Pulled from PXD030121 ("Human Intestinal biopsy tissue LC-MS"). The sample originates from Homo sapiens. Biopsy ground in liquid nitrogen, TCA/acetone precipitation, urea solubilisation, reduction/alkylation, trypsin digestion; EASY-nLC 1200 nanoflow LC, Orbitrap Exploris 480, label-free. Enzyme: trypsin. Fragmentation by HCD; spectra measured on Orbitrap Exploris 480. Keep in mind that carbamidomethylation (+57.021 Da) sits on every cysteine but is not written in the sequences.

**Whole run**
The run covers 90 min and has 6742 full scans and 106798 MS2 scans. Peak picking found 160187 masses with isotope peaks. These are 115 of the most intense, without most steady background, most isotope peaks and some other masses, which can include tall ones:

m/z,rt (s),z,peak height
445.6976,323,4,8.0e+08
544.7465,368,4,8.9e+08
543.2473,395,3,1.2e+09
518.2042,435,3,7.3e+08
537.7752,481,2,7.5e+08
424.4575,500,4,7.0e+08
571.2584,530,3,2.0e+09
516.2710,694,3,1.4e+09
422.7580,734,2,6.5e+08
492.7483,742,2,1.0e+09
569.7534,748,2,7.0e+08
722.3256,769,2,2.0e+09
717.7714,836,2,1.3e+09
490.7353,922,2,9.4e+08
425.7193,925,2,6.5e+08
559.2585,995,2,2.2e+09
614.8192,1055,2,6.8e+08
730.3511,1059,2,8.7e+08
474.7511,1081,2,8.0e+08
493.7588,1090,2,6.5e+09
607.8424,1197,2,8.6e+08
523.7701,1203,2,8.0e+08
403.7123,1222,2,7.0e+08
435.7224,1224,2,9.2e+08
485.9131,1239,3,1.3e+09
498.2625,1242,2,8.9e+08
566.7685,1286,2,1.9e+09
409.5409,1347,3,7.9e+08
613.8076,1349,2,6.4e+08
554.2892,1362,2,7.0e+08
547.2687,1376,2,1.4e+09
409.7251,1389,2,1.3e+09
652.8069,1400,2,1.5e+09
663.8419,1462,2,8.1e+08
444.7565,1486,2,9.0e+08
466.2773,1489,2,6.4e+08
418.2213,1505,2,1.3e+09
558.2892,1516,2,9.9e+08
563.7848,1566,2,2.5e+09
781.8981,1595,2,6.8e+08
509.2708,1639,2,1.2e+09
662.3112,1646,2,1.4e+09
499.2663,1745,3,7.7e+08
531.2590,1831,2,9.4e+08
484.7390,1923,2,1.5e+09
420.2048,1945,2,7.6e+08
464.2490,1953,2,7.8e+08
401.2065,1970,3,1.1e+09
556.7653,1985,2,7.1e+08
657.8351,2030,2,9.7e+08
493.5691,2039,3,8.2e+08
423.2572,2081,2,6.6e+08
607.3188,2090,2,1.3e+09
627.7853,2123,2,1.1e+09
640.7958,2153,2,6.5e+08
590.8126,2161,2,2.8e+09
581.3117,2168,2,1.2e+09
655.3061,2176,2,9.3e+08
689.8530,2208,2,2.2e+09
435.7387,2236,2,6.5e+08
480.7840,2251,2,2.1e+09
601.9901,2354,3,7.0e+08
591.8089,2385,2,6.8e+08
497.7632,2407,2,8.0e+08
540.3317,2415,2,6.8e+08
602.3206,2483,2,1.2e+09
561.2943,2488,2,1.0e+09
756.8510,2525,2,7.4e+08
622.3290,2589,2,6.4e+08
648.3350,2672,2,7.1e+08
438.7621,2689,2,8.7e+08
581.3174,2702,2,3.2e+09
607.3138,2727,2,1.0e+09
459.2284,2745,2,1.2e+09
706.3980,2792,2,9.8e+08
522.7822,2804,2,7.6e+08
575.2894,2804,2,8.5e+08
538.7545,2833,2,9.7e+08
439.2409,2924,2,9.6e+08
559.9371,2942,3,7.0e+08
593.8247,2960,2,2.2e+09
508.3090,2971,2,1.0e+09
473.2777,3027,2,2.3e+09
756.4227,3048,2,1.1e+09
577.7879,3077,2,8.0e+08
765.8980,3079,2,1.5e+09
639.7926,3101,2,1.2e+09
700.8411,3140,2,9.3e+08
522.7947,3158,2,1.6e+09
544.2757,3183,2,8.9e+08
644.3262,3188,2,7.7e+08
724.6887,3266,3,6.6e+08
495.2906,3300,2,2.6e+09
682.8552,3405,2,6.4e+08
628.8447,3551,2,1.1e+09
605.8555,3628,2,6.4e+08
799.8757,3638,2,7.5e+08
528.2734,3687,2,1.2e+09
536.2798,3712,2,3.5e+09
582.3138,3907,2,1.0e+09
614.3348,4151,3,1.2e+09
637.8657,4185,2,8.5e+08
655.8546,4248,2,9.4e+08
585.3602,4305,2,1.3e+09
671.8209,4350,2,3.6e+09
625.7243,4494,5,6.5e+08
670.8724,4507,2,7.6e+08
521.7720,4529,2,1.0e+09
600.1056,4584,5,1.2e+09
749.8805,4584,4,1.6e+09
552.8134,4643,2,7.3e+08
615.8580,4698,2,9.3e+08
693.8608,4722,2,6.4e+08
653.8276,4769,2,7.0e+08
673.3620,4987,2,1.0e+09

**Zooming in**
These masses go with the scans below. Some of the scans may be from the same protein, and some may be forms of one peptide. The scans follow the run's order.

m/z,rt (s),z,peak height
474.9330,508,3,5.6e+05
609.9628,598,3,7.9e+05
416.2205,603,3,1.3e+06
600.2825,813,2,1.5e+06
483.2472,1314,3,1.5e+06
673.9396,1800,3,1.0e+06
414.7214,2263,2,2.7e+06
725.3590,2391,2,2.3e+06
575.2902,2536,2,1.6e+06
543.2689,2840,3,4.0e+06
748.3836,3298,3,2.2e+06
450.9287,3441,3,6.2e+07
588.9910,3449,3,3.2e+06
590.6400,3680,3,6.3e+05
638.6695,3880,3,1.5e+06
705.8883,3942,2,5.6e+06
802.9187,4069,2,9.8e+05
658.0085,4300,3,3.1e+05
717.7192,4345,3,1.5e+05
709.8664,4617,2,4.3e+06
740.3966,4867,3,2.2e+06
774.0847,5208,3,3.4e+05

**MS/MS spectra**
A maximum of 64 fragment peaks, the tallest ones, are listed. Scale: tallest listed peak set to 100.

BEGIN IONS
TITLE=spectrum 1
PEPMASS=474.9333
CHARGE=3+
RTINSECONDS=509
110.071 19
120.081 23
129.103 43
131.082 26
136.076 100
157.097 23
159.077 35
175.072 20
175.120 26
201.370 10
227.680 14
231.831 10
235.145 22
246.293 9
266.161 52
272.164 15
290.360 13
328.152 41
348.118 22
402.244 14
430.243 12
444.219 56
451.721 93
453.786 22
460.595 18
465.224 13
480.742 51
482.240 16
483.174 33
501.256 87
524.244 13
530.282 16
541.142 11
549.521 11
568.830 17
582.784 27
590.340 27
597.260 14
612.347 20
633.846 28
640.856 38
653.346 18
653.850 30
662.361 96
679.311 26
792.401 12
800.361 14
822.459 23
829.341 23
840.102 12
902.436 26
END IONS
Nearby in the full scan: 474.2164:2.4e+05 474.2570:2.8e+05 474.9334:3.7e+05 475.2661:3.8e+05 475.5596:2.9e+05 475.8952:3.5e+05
Ion assignments:
| m/z | ion |
|---|---|
| 175.120 | y1 |
| 444.219 | y4 |
| 822.459 | y7 |
| 590.340 | y10^2+ |
| 633.846 | y11^2+ |
| 662.361 | y12^2+ |
| 157.097 | b2 |
| 653.346 | y12-18^2+ |
| 653.850 | y12-17^2+ |
| 129.103 | a2 |
| 110.071 | imm. H |
Match: VGSSVK[+43.0058]HLKPGDR - 0.35; else [+43.0058]-VGSSVKHLKPGDR - 0.20
Source protein: Sorbitol dehydrogenase (SORD, Q00796), if the peptide is right

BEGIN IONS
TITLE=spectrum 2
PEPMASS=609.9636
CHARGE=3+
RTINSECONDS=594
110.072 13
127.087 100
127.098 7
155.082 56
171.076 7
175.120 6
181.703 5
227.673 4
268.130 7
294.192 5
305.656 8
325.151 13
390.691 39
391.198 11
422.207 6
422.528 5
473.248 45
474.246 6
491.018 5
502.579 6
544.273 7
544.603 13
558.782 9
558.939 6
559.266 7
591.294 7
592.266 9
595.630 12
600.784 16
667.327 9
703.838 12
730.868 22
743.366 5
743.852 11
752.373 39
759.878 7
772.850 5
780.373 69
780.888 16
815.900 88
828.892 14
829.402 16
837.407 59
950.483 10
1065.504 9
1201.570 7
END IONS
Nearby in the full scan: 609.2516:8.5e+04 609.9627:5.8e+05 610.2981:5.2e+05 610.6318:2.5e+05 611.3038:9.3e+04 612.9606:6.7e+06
Ion assignments: none made
Match: not identified

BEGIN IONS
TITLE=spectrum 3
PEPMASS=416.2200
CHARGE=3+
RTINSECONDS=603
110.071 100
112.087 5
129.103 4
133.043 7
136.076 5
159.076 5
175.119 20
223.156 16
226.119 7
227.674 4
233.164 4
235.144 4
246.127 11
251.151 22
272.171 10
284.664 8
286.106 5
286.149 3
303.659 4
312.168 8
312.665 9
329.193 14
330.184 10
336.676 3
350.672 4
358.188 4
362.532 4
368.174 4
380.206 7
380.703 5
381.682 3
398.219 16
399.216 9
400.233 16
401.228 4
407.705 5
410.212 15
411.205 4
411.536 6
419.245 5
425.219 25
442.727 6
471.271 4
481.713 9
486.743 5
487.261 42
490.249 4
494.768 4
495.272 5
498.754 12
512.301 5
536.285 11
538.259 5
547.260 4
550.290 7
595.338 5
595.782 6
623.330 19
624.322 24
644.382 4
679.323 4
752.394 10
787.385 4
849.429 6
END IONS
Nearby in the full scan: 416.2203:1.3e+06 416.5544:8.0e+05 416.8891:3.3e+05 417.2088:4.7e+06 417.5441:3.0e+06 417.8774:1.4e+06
Ion assignments:
| m/z | ion |
|---|---|
| 175.119 | y1 |
| 329.193 | y3 |
| 400.233 | y4 |
| 487.261 | y5 |
| 624.322 | y6 |
| 312.665 | y6^2+ |
| 849.429 | y8 |
| 425.219 | y8^2+ |
| 498.754 | y9^2+ |
| 251.151 | b2 |
| 398.219 | b3 |
| 495.272 | b4 |
| 623.330 | b5 |
| 312.168 | b5^2+ |
| 380.703 | b6^2+ |
| 380.206 | b3-18 |
| 303.659 | b5-17^2+ |
| 223.156 | a2 |
| 595.338 | a5 |
| 410.212 | p-18^3+ |
| 159.076 | internal-SA |
| 226.119 | internal-PQ |
| 110.071 | imm. H |
| 112.087 | imm. R-17 |
Match: HLFPQHSAPGR - 0.99
Source protein: Probable E3 ubiquitin-protein ligase DTX2 (DTX2, Q86UW9)

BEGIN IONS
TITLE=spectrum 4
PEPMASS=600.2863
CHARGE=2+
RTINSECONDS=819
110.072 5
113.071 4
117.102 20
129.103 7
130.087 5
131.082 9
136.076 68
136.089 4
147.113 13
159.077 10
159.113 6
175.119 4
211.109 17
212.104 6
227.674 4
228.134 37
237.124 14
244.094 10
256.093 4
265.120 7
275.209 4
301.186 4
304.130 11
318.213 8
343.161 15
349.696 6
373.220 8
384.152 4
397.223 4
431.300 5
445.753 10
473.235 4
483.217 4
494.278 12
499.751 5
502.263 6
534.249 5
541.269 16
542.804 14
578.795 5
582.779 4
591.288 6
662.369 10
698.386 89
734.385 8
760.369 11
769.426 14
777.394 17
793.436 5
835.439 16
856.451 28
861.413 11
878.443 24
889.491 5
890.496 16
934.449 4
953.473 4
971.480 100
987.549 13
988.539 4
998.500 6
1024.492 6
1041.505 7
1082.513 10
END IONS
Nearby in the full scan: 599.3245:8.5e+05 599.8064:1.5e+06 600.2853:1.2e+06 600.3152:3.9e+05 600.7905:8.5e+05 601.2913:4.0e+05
Ion assignments:
| m/z | ion |
|---|---|
| 147.113 | y1 |
| 318.213 | y2 |
| 431.300 | y3 |
| 662.369 | y5 |
| 777.394 | y6 |
| 878.443 | y7 |
| 1041.505 | y8 |
| 159.077 | b2 |
| 129.103 | y1-18 |
| 130.087 | y1-17 |
| 301.186 | y2-17 |
| 760.369 | y6-17 |
| 861.413 | y7-17 |
| 304.130 | b3-18 |
| 131.082 | a2 |
| 591.288 | p-18^2+ |
| 136.076 | imm. Y |
Match: GTYTDCAIK[+43.0058]K - 0.90
Source protein: Collagen alpha-1(VI) chain (COL6A1, P12109)

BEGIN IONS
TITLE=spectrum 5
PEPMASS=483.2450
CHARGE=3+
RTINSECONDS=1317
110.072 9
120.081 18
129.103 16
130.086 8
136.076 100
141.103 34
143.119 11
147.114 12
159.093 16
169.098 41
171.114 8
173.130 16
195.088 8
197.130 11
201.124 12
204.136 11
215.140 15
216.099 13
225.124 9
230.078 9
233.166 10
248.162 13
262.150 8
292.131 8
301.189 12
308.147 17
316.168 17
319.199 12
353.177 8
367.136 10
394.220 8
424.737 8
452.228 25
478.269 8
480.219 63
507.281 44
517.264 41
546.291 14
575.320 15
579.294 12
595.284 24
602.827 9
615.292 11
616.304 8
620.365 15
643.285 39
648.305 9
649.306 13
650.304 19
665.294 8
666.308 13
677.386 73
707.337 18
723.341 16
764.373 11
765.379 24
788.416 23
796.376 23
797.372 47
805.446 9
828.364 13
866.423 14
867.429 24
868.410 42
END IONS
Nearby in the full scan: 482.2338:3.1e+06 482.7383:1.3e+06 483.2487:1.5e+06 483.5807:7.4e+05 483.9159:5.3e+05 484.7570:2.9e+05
Ion assignments:
| m/z | ion |
|---|---|
| 147.114 | y1 |
| 248.162 | y2 |
| 319.199 | y3 |
| 507.281 | y5 |
| 620.365 | y6 |
| 677.386 | y7 |
| 805.446 | y8 |
| 195.088 | b2 |
| 367.136 | b4 |
| 480.219 | b5 |
| 643.285 | b6 |
| 828.364 | b8 |
| 129.103 | y1-18 |
| 130.086 | y1-17 |
| 301.189 | y3-18 |
| 788.416 | y8-17 |
| 394.220 | y8-18^2+ |
| 452.228 | a5 |
| 615.292 | a6 |
| 110.072 | imm. H |
| 136.076 | imm. Y |
Match: GHDGLYQGLSTATK - 0.99
Source protein: T-cell surface glycoprotein CD3 zeta chain (CD247, P20963)

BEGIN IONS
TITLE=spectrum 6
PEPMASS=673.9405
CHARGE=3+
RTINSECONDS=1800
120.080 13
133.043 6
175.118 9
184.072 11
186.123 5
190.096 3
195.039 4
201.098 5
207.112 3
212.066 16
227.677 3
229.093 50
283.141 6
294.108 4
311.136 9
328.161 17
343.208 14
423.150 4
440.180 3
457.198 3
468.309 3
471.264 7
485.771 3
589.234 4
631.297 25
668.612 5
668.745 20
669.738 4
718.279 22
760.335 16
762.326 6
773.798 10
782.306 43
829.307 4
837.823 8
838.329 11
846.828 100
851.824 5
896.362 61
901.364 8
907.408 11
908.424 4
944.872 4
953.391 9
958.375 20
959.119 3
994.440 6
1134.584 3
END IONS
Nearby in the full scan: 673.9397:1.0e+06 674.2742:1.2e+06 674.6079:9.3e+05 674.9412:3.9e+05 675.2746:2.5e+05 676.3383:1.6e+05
Ion assignments: none made
Match: not identified

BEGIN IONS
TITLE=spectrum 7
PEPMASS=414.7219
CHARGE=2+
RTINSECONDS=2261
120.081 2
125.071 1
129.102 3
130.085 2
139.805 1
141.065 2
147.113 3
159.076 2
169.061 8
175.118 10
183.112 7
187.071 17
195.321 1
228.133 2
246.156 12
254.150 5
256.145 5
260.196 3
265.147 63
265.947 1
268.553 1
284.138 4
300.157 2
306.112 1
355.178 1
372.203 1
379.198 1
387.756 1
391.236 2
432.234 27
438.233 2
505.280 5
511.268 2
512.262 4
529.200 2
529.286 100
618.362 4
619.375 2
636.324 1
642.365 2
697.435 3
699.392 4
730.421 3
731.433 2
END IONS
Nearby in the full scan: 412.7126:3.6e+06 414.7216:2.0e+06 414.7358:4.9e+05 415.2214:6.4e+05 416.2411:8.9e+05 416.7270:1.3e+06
Ion assignments:
| m/z | ion |
|---|---|
| 175.118 | y1 |
| 246.156 | y2 |
| 432.234 | y3 |
| 529.286 | y4 |
| 265.147 | y4^2+ |
| 642.365 | y5 |
| 699.392 | y6 |
| 187.071 | b2 |
| 300.157 | b3 |
| 512.262 | y4-17 |
| 169.061 | b2-18 |
| 379.198 | b4-18 |
| 159.076 | a2 |
| 256.145 | internal-PW-28 |
| 284.138 | internal-PW |
| 355.178 | internal-PWA |
Match: EGLPWAR - 0.99
Source protein: Leukocyte immunoglobulin-like receptor subfamily B member 5 (LILRB5, O75023)

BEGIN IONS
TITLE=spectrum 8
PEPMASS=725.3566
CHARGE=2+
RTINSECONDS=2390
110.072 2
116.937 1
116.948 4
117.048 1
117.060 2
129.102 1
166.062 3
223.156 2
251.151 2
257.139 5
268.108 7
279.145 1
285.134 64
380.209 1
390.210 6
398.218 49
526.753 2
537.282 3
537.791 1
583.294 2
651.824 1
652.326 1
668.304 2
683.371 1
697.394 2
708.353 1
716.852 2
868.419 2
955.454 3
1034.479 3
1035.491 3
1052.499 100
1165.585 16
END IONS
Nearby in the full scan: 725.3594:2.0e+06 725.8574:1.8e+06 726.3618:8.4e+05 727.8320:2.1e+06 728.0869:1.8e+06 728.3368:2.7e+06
Ion assignments:
| m/z | ion |
|---|---|
| 390.210 | y4 |
| 668.304 | y6 |
| 868.419 | y8 |
| 955.454 | y9 |
| 1052.499 | y10 |
| 526.753 | y10^2+ |
| 1165.585 | y11 |
| 583.294 | y11^2+ |
| 651.824 | y12^2+ |
| 285.134 | b2 |
| 398.218 | b3 |
| 1034.479 | y10-18 |
| 380.209 | b3-18 |
| 257.139 | a2 |
| 716.852 | p-17^2+ |
| 223.156 | internal-HI-28 |
| 251.151 | internal-HI |
| 110.072 | imm. H |
| 652.326 | y12^2+ M+1 |
| 1035.491 | y10-18 M+1 |
Match: FHIPSTVYDSAGR - 0.99
Source protein: Leukocyte immunoglobulin-like receptor subfamily B member 5 (LILRB5, O75023)

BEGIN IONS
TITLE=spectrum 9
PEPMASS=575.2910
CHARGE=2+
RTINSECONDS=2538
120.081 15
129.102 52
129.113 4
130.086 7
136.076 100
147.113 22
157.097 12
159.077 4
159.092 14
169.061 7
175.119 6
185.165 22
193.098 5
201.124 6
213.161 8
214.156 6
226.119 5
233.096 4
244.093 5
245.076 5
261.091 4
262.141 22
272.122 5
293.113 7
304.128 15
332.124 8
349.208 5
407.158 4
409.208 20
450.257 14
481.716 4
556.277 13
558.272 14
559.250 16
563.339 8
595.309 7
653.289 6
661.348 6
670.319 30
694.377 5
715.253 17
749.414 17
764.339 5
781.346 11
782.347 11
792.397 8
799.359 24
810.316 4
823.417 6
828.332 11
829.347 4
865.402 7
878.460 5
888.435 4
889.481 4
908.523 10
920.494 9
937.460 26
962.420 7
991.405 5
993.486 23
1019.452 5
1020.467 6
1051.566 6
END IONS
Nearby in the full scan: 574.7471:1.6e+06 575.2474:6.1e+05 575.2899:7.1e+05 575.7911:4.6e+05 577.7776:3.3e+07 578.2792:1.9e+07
Ion assignments:
| m/z | ion |
|---|---|
| 147.113 | y1 |
| 349.208 | y3 |
| 450.257 | y4 |
| 563.339 | y5 |
| 749.414 | y6 |
| 878.460 | y7 |
| 993.486 | y8 |
| 157.097 | b2 |
| 272.122 | b3 |
| 130.086 | y1-17 |
| 129.102 | a2 |
| 159.092 | imm. W |
Match: GVDEWLTTTK - 0.99
Source protein: Rab15 effector protein (REP15, Q6BDI9)
Probable second peptide in the scan: EGYENFFDK, 2+, precursor 574.75. Ions: y2 262.141, y3 409.208, y4 556.277, y5 670.319, y6 799.359, y7 962.420, y8 1019.452

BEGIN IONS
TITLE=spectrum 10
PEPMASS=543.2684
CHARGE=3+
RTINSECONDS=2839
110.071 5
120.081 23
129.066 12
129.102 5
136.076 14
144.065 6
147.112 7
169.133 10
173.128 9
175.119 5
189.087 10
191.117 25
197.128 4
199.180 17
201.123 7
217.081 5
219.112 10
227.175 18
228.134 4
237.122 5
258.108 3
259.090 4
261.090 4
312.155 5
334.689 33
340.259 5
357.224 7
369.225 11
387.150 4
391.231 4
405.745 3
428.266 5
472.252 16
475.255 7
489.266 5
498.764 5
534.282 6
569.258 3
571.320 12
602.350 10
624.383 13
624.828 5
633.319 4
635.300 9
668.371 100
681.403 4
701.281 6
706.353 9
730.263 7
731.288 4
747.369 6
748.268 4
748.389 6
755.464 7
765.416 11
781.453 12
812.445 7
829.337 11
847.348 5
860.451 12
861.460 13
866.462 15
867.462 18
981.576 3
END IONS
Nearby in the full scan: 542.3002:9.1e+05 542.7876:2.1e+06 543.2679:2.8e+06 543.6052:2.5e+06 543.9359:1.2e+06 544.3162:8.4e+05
Ion assignments:
| m/z | ion |
|---|---|
| 175.119 | y1 |
| 369.225 | y3 |
| 681.403 | y6 |
| 812.445 | y7 |
| 475.255 | y8^2+ |
| 624.828 | y11^2+ |
| 706.353 | y12^2+ |
| 217.081 | b2 |
| 189.087 | a2 |
| 110.071 | imm. H |
| 136.076 | imm. Y |
Match: DTYDALHMQALPPR - 0.90
Source protein: T-cell surface glycoprotein CD3 zeta chain (CD247, P20963)
Probable second peptide in the scan: AFTYINLDK, 2+, precursor 542.79. Ions: y1 147.112, b2 219.112, y4 489.266, y5 602.350, y6 765.416, y7 866.462

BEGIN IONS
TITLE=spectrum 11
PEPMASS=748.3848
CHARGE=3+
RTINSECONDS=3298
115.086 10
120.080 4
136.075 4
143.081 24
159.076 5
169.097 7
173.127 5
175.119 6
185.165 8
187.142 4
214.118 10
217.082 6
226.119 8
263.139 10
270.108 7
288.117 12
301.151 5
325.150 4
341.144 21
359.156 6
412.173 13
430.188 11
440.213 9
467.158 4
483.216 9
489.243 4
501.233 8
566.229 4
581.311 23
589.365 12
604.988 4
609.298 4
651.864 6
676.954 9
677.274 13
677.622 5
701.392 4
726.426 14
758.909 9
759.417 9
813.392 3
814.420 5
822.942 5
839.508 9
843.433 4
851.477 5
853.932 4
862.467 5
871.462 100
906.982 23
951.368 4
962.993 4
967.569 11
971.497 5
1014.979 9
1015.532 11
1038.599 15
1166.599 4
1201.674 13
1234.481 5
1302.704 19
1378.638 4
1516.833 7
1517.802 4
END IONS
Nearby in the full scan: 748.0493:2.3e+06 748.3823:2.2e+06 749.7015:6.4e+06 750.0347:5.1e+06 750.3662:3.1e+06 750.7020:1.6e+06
Ion assignments:
| m/z | ion |
|---|---|
| 175.119 | y1 |
| 589.365 | y5 |
| 726.426 | y6 |
| 839.508 | y7 |
| 967.569 | y8 |
| 1038.599 | y9 |
| 1201.674 | y10 |
| 1302.704 | y11 |
| 651.864 | y11^2+ |
| 701.392 | y12^2+ |
| 1516.833 | y13 |
| 758.909 | y13^2+ |
| 822.942 | y14^2+ |
| 871.462 | y15^2+ |
| 906.982 | y16^2+ |
| 971.497 | y17^2+ |
| 143.081 | b2 |
| 214.118 | b3 |
| 301.151 | b4 |
| 430.188 | b5 |
| 501.233 | b6 |
| 814.420 | y14-17^2+ |
| 862.467 | y15-18^2+ |
| 962.993 | y17-17^2+ |
| 483.216 | b6-18 |
| 115.086 | a2 |
| 159.076 | internal-AS |
| 169.097 | internal-AP |
| 217.082 | internal-SE |
| 226.119 | internal-PQ |
| 270.108 | internal-ASE-18 |
| 288.117 | internal-ASE |
| 341.144 | internal-PQD |
| 359.156 | internal-AASE |
| 440.213 | internal-PQDV |
| 136.075 | imm. Y |
| 759.417 | y13^2+ M+1 |
Match: AAASEAPQDVTYAQLHSLTLR picked at isotope +1 - 0.99
Source protein: Leukocyte immunoglobulin-like receptor subfamily B member 5 (LILRB5, O75023) (or a close relative)

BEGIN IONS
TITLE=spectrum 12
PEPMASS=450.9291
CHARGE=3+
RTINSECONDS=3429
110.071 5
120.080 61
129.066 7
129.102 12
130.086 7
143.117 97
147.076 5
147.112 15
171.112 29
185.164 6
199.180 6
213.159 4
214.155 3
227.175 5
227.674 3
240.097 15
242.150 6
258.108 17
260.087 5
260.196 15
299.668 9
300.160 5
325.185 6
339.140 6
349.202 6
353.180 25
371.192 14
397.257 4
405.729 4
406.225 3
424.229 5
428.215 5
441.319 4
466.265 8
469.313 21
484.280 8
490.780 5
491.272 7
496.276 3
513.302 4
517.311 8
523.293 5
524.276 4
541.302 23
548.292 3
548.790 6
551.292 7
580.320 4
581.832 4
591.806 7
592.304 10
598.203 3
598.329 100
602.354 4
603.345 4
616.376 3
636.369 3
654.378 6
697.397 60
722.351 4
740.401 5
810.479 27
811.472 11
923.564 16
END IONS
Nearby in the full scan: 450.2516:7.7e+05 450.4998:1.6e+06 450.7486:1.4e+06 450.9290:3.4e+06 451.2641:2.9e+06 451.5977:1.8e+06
Ion assignments:
| m/z | ion |
|---|---|
| 147.112 | y1 |
| 260.196 | y2 |
| 397.257 | y3 |
| 598.329 | y6 |
| 299.668 | y6^2+ |
| 697.397 | y7 |
| 349.202 | y7^2+ |
| 923.564 | y9 |
| 171.112 | b2 |
| 428.215 | b4 |
| 541.302 | b5 |
| 654.378 | b6 |
| 129.102 | y1-18 |
| 130.086 | y1-17 |
| 580.320 | y6-18 |
| 517.311 | y10-18^2+ |
| 581.832 | y11-18^2+ |
| 636.369 | b6-18 |
| 143.117 | a2 |
| 513.302 | a5 |
| 185.164 | internal-LV-28 |
| 199.180 | internal-LL-28 |
| 213.159 | internal-LV |
| 214.155 | internal-QL-28 |
| 227.175 | internal-LL |
| 240.097 | internal-EQ-18 |
| 242.150 | internal-QL |
| 258.108 | internal-EQ |
| 339.140 | internal-GGSH |
| 353.180 | internal-LEQ-18 |
| 371.192 | internal-LEQ |
| 110.071 | imm. H |
Match: GLEQLLVGGSHLK - 0.99
Source protein: Collagen alpha-1(VI) chain (COL6A1, P12109)

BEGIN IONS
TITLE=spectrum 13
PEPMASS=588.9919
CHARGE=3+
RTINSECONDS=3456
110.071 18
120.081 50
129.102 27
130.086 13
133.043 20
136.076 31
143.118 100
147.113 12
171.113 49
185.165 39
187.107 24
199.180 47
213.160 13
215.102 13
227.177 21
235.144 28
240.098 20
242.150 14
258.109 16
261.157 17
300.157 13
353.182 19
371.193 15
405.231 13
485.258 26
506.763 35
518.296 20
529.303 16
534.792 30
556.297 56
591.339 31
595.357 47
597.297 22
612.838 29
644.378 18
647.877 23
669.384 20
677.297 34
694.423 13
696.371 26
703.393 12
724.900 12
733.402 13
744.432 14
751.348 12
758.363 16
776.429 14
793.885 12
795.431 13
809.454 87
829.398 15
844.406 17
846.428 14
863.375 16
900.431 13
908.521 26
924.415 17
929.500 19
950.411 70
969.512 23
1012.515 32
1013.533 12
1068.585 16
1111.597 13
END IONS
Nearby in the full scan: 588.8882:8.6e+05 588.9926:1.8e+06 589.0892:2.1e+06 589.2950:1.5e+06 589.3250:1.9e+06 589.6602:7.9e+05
Compared with scan 12, the neutral mass is about 414.19 Da heavier. The peaks in common include that scan's b2 and y1. Moved by the same mass, divided by the ion's charge: scan 12's y6 to 1012.515 (y9 here), y6^2+ to 506.763 (y9^2+ here), y7 to 1111.597 (y10 here), y7^2+ to 556.297 (y10^2+ here).
Ion assignments:
| m/z | ion |
|---|---|
| 147.113 | y1 |
| 261.157 | y2 |
| 1012.515 | y9 |
| 506.763 | y9^2+ |
| 1111.597 | y10 |
| 556.297 | y10^2+ |
| 612.838 | y11^2+ |
| 669.384 | y12^2+ |
| 733.402 | y13^2+ |
| 171.113 | b2 |
| 300.157 | b3 |
| 129.102 | y1-18 |
| 130.086 | y1-17 |
| 724.900 | y13-17^2+ |
| 143.118 | a2 |
| 353.182 | internal-LEQ-18 |
| 371.193 | internal-LEQ |
| 110.071 | imm. H |
Match: GLEQLLVGGSHLK[+43.0058]ENK - 0.55
Source protein: Collagen alpha-1(VI) chain (COL6A1, P12109), if the peptide is right

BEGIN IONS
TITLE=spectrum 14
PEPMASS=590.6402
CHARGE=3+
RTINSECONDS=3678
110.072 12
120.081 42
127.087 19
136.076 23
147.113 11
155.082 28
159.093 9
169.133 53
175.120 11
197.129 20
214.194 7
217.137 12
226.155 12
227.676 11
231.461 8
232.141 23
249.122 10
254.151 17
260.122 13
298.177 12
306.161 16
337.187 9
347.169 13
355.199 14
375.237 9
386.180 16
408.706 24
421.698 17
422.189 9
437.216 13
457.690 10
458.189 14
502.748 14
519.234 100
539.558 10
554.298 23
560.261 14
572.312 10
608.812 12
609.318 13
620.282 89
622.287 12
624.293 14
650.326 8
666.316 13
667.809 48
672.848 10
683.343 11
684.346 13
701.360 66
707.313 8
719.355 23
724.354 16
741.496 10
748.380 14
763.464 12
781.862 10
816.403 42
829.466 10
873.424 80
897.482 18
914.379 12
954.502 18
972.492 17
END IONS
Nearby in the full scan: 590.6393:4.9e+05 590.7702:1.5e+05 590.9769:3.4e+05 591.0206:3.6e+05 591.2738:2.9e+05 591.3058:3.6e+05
Ion assignments:
| m/z | ion |
|---|---|
| 175.120 | y1 |
| 519.234 | y4 |
| 260.122 | y4^2+ |
| 620.282 | y5 |
| 719.355 | y6 |
| 816.403 | y7 |
| 408.706 | y7^2+ |
| 873.424 | y8 |
| 437.216 | y8^2+ |
| 972.492 | y9 |
| 608.812 | y11^2+ |
| 155.082 | b2 |
| 554.298 | b6 |
| 701.360 | b7 |
| 897.482 | b9 |
| 954.502 | b10 |
| 683.343 | b7-18 |
| 127.087 | a2 |
| 169.133 | internal-PV-28 |
| 197.129 | internal-PV |
| 254.151 | internal-PVG |
| 298.177 | internal-PVT |
| 355.199 | internal-GPVT |
| 120.081 | imm. F |
| 609.318 | y11^2+ M+1 |
Match: GPSQALFPVGPVTPSCR - 0.99
Source protein: Leukocyte immunoglobulin-like receptor subfamily B member 5 (LILRB5, O75023)

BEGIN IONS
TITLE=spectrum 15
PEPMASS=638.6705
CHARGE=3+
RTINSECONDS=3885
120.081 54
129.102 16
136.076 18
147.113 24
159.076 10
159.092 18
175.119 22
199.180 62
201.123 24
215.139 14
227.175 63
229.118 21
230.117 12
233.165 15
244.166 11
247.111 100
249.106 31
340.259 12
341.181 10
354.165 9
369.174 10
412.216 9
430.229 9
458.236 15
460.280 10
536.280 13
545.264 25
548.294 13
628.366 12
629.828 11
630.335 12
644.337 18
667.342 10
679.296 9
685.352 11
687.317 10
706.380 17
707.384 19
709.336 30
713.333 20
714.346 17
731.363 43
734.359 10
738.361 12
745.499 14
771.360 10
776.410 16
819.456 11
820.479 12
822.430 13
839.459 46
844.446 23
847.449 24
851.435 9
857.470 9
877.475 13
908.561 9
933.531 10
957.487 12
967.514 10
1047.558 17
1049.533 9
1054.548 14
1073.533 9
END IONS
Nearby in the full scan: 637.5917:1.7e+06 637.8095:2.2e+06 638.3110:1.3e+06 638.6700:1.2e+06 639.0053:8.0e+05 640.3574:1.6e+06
Ion assignments:
| m/z | ion |
|---|---|
| 147.113 | y1 |
| 460.280 | y4 |
| 628.366 | y6 |
| 839.459 | y9 |
| 967.514 | y10 |
| 1054.548 | y11 |
| 714.346 | y15^2+ |
| 227.175 | b2 |
| 340.259 | b3 |
| 129.102 | y1-18 |
| 822.430 | y9-17 |
| 199.180 | a2 |
| 120.081 | imm. F |
Match: LLLFSDGNSQGAT[-18.0106]PAAIEK - 0.80
Source protein: Collagen alpha-1(VI) chain (COL6A1, P12109), if the peptide is right

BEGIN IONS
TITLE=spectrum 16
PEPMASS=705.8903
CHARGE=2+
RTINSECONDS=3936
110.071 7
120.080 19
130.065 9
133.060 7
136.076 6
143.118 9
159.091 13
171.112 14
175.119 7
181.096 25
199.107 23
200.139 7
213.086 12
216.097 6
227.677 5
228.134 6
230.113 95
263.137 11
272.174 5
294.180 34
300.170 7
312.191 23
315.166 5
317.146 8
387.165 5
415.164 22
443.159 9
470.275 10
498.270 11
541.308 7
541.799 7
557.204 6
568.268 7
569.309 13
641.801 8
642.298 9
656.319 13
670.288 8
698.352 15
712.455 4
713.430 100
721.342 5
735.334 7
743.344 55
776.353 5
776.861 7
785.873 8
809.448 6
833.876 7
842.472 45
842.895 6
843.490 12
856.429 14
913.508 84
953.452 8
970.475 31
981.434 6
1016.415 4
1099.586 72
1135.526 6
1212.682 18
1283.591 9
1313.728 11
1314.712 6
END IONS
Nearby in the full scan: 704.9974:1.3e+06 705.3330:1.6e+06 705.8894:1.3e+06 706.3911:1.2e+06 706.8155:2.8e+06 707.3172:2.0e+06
Ion assignments:
| m/z | ion |
|---|---|
| 175.119 | y1 |
| 713.430 | y7 |
| 842.472 | y8 |
| 913.508 | y9 |
| 1099.586 | y10 |
| 1212.682 | y11 |
| 1313.728 | y12 |
| 199.107 | b2 |
| 312.191 | b3 |
| 498.270 | b4 |
| 569.309 | b5 |
| 698.352 | b6 |
| 181.096 | b2-18 |
| 294.180 | b3-18 |
| 171.112 | a2 |
| 470.275 | a4 |
| 272.174 | internal-LW-28 |
| 300.170 | internal-LW |
| 387.165 | internal-WAE |
| 159.091 | imm. W |
Match: PTLWAEPASVIAR - 0.99
Source protein: Leukocyte immunoglobulin-like receptor subfamily B member 5 (LILRB5, O75023)

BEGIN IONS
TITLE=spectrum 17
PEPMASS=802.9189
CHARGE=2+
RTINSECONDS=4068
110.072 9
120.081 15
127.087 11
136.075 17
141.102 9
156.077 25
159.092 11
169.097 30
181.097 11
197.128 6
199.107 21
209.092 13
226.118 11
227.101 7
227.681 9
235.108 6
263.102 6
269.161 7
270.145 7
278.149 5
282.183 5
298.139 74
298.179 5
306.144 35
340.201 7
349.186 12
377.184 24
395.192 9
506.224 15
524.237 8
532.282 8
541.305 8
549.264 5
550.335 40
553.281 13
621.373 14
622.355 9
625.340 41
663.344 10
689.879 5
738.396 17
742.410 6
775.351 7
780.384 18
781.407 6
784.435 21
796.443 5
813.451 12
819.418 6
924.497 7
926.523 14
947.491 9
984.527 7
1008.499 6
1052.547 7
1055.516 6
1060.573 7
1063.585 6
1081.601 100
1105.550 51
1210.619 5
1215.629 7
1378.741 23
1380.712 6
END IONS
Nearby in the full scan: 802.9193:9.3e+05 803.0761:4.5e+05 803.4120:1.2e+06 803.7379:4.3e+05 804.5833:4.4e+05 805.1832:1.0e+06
Ion assignments:
| m/z | ion |
|---|---|
| 156.077 | y1 |
| 269.161 | y2 |
| 340.201 | y3 |
| 550.335 | y5 |
| 621.373 | y6 |
| 784.435 | y7 |
| 1081.601 | y10 |
| 541.305 | y10^2+ |
| 1378.741 | y13 |
| 689.879 | y13^2+ |
| 738.396 | y14^2+ |
| 227.101 | b2 |
| 395.192 | b4 |
| 524.237 | b5 |
| 1055.516 | b10 |
| 1063.585 | y10-18 |
| 209.092 | b2-18 |
| 306.144 | b3-18 |
| 377.184 | b4-18 |
| 506.224 | b5-18 |
| 199.107 | a2 |
| 141.102 | internal-PA-28 |
| 169.097 | internal-PA |
| 235.108 | internal-YA |
| 282.183 | internal-APL |
| 298.139 | internal-PAE |
| 110.072 | imm. H |
| 136.075 | imm. Y |
Match: EPPAEPSIYAPLAIH - 0.99
Source protein: Leukocyte immunoglobulin-like receptor subfamily B member 5 (LILRB5, O75023)

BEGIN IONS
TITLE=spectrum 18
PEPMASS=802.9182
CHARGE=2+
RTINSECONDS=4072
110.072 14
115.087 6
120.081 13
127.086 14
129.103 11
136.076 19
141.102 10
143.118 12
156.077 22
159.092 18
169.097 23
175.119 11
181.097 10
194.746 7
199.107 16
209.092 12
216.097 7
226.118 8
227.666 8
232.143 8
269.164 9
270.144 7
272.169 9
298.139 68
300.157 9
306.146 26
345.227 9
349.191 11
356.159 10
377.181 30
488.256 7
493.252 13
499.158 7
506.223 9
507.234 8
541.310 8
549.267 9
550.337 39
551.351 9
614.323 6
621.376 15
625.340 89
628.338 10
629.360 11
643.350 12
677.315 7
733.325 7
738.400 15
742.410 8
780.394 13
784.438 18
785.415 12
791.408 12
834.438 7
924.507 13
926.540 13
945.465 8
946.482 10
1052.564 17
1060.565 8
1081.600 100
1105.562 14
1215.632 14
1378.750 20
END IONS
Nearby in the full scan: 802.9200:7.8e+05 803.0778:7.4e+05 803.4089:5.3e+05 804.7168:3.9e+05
Same precursor as scan 17 and at about the same time. Recurring here: that scan's y2, y5, y6, y7, y10, y10^2+, y13 and y14^2+.
Ion assignments:
| m/z | ion |
|---|---|
| 156.077 | y1 |
| 269.164 | y2 |
| 550.337 | y5 |
| 621.376 | y6 |
| 784.438 | y7 |
| 1081.600 | y10 |
| 541.310 | y10^2+ |
| 1378.750 | y13 |
| 738.400 | y14^2+ |
| 209.092 | b2-18 |
| 306.146 | b3-18 |
| 377.181 | b4-18 |
| 506.223 | b5-18 |
| 199.107 | a2 |
| 298.139 | internal-PAE |
| 110.072 | imm. H |
| 136.076 | imm. Y |
Match: EPPAEPSIYAPLAIH - 0.99
Source protein: Leukocyte immunoglobulin-like receptor subfamily B member 5 (LILRB5, O75023)

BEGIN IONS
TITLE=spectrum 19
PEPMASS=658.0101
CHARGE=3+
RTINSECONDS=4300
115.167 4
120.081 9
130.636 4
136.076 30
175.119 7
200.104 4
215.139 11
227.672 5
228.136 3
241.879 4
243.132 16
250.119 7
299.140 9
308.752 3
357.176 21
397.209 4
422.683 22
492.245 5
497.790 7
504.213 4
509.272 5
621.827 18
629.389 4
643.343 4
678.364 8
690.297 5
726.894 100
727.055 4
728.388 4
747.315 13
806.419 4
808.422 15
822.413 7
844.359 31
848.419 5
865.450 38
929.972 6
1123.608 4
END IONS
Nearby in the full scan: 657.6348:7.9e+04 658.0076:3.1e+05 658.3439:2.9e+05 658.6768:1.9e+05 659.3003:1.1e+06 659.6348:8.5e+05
Ion assignments:
| m/z | ion |
|---|---|
| 175.119 | y1 |
| 629.389 | y5 |
| 497.790 | y9^2+ |
| 621.827 | y11^2+ |
| 678.364 | y12^2+ |
| 726.894 | y13^2+ |
| 808.422 | y14^2+ |
| 865.450 | y15^2+ |
| 929.972 | y16^2+ |
| 243.132 | b2 |
| 357.176 | b3 |
| 215.139 | a2 |
| 136.076 | imm. Y |
Match: LENYPIPEPGPNEVLLR with a sodium ion in place of a proton (+21.982 Da); the site is not settled - 0.90
Source protein: Sorbitol dehydrogenase (SORD, Q00796)

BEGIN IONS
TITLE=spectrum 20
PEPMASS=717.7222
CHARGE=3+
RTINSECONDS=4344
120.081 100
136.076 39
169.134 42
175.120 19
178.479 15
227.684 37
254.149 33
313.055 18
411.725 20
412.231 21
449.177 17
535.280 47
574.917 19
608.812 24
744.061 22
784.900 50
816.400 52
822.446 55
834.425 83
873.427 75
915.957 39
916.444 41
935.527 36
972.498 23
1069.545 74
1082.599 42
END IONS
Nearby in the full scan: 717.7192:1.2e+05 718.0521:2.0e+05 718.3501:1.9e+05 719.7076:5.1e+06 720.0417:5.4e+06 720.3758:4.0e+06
Ion assignments:
| m/z | ion |
|---|---|
| 175.120 | y1 |
| 816.400 | y7 |
| 873.427 | y8 |
| 972.498 | y9 |
| 1069.545 | y10 |
| 535.280 | y10^2+ |
| 608.812 | y11^2+ |
| 254.149 | b2 |
| 822.446 | b8 |
| 411.725 | b8^2+ |
| 935.527 | b9 |
| 1082.599 | b10 |
| 120.081 | imm. F |
Match: [+43.0058]-LPKGPSQALFPVGPVTPSCR - 0.30
Source protein: Leukocyte immunoglobulin-like receptor subfamily B member 5 (LILRB5, O75023), if the peptide is right

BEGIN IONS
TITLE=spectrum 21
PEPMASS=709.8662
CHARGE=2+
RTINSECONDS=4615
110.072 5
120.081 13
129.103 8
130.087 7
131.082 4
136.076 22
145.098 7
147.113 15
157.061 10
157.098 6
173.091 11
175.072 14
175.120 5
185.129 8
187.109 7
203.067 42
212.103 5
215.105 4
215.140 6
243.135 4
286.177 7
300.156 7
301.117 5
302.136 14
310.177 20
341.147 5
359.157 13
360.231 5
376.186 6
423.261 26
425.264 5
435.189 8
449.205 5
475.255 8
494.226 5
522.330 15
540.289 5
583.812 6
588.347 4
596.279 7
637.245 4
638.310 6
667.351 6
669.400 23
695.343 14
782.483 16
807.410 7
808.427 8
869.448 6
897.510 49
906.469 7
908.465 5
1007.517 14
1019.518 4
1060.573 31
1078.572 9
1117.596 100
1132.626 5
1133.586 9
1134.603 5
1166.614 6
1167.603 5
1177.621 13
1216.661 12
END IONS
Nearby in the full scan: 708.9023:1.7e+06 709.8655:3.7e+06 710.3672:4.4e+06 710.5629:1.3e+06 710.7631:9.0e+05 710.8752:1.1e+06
Ion assignments:
| m/z | ion |
|---|---|
| 147.113 | y1 |
| 310.177 | y2 |
| 423.261 | y3 |
| 522.330 | y4 |
| 669.400 | y5 |
| 782.483 | y6 |
| 897.510 | y7 |
| 1060.573 | y8 |
| 1117.596 | y9 |
| 1216.661 | y10 |
| 203.067 | b2 |
| 302.136 | b3 |
| 359.157 | b4 |
| 637.245 | b6 |
| 129.103 | y1-18 |
| 130.087 | y1-17 |
| 341.147 | b4-18 |
| 175.072 | a2 |
| 157.098 | internal-VG |
| 187.109 | internal-DV-28 |
| 215.105 | internal-DV |
| 360.231 | internal-IFV |
| 376.186 | internal-DIF |
| 435.189 | internal-DVGY |
| 449.205 | internal-GYDI |
| 475.255 | internal-DIFV |
| 120.081 | imm. F |
| 136.076 | imm. Y |
Match: SDVGYDIFVLYK - 0.99
Source protein: Leukocyte immunoglobulin-like receptor subfamily B member 5 (LILRB5, O75023)

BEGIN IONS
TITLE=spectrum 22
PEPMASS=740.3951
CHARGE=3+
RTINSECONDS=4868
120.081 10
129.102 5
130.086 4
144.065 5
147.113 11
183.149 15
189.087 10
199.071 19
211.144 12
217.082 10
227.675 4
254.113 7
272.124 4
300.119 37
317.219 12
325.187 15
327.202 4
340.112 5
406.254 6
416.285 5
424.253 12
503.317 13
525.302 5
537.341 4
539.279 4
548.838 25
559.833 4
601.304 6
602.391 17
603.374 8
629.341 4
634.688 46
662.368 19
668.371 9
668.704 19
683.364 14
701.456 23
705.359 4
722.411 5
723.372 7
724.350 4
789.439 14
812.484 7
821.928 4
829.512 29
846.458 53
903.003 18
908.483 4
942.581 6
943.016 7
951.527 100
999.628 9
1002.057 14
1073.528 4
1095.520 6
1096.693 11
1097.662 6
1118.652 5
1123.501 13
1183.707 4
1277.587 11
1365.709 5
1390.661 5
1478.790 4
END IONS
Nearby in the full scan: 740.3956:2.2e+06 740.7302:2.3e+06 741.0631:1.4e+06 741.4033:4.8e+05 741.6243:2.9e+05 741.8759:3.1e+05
Ion assignments: none made
Match: no confident match

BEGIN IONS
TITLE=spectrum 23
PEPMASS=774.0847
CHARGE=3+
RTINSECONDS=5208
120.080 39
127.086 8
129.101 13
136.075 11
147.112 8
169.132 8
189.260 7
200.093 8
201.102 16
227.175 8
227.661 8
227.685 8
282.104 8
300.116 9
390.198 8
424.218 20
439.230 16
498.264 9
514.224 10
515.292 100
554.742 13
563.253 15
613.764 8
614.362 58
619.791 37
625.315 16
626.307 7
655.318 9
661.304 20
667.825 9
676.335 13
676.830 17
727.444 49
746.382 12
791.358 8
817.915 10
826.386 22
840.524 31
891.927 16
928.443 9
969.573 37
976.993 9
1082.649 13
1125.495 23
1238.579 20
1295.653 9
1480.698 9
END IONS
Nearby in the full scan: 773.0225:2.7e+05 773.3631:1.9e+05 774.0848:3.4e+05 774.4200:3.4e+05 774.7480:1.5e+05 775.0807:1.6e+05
Ion assignments:
| m/z | ion |
|---|---|
| 515.292 | y5 |
| 614.362 | y6 |
| 727.444 | y7 |
| 840.524 | y8 |
| 969.573 | y9 |
| 1082.649 | y10 |
| 439.230 | b4 |
| 625.315 | b5 |
| 826.386 | b7 |
| 1125.495 | b10 |
| 1238.579 | b11 |
| 1480.698 | b13 |
| 498.264 | y5-17 |
| 227.175 | internal-LL |
| 300.116 | internal-PSD |
Match: NPQVWSNPSDLLEILVPGVSR - 0.98
Source protein: Leukocyte immunoglobulin-like receptor subfamily B member 5 (LILRB5, O75023)

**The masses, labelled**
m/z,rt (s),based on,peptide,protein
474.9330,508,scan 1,VGSSVK[+43.0058]HLKPGDR (only a guess),"SORD, if the peptide is right"
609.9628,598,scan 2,unknown,-
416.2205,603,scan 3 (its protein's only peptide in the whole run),HLFPQHSAPGR,DTX2 (rests on one peptide)
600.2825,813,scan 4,GTYTDCAIK[+43.0058]K,COL6A1
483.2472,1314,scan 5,GHDGLYQGLSTATK,CD247
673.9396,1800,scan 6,unknown,-
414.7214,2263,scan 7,EGLPWAR,LILRB5
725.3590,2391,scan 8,FHIPSTVYDSAGR,LILRB5
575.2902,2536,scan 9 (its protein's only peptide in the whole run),GVDEWLTTTK,REP15 (rests on one peptide)
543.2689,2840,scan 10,DTYDALHMQALPPR,CD247
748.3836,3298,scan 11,AAASEAPQDVTYAQLHSLTLR picked at isotope +1,LILRB5 (or a close relative)
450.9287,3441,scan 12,GLEQLLVGGSHLK,COL6A1
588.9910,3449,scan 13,GLEQLLVGGSHLK[+43.0058]ENK (uncertain),"COL6A1, if the peptide is right"
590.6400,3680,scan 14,GPSQALFPVGPVTPSCR,LILRB5
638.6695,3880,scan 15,LLLFSDGNSQGAT[-18.0106]PAAIEK (uncertain),"COL6A1, if the peptide is right"
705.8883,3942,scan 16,PTLWAEPASVIAR,LILRB5
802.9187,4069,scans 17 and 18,EPPAEPSIYAPLAIH,LILRB5
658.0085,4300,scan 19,"LENYPIPEPGPNEVLLR and a sodium ion in place of a proton (+21.982 Da), position not fixed by the fragments",SORD
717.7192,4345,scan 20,[+43.0058]-LPKGPSQALFPVGPVTPSCR (only a guess),"LILRB5, if the peptide is right"
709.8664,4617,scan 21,SDVGYDIFVLYK,LILRB5
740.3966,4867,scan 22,unknown,-
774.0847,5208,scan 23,NPQVWSNPSDLLEILVPGVSR,LILRB5

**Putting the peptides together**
- Scans 4 and 12: 2 peptides of Collagen alpha-1(VI) chain (COL6A1, P12109). These scans cover residues 126-148 of its 1028 residues. Scans 13 and 15 may belong here too.
- Scans 5 and 10: 2 peptides of T-cell surface glycoprotein CD3 zeta chain (CD247, P20963). These scans cover residues 137-164 of its 164 residues.
- Scans 7, 8, 11, 14, 16, 17, 18, 21 and 23: 8 peptides of Leukocyte immunoglobulin-like receptor subfamily B member 5 (LILRB5, O75023). These scans cover residues 29-41, 63-69, 83-95, 174-190, 202-222, 246-257, 543-563 and 576-590 of its 590 residues. 1 of the peptides could also come from a close relative. Scan 20 may belong here too.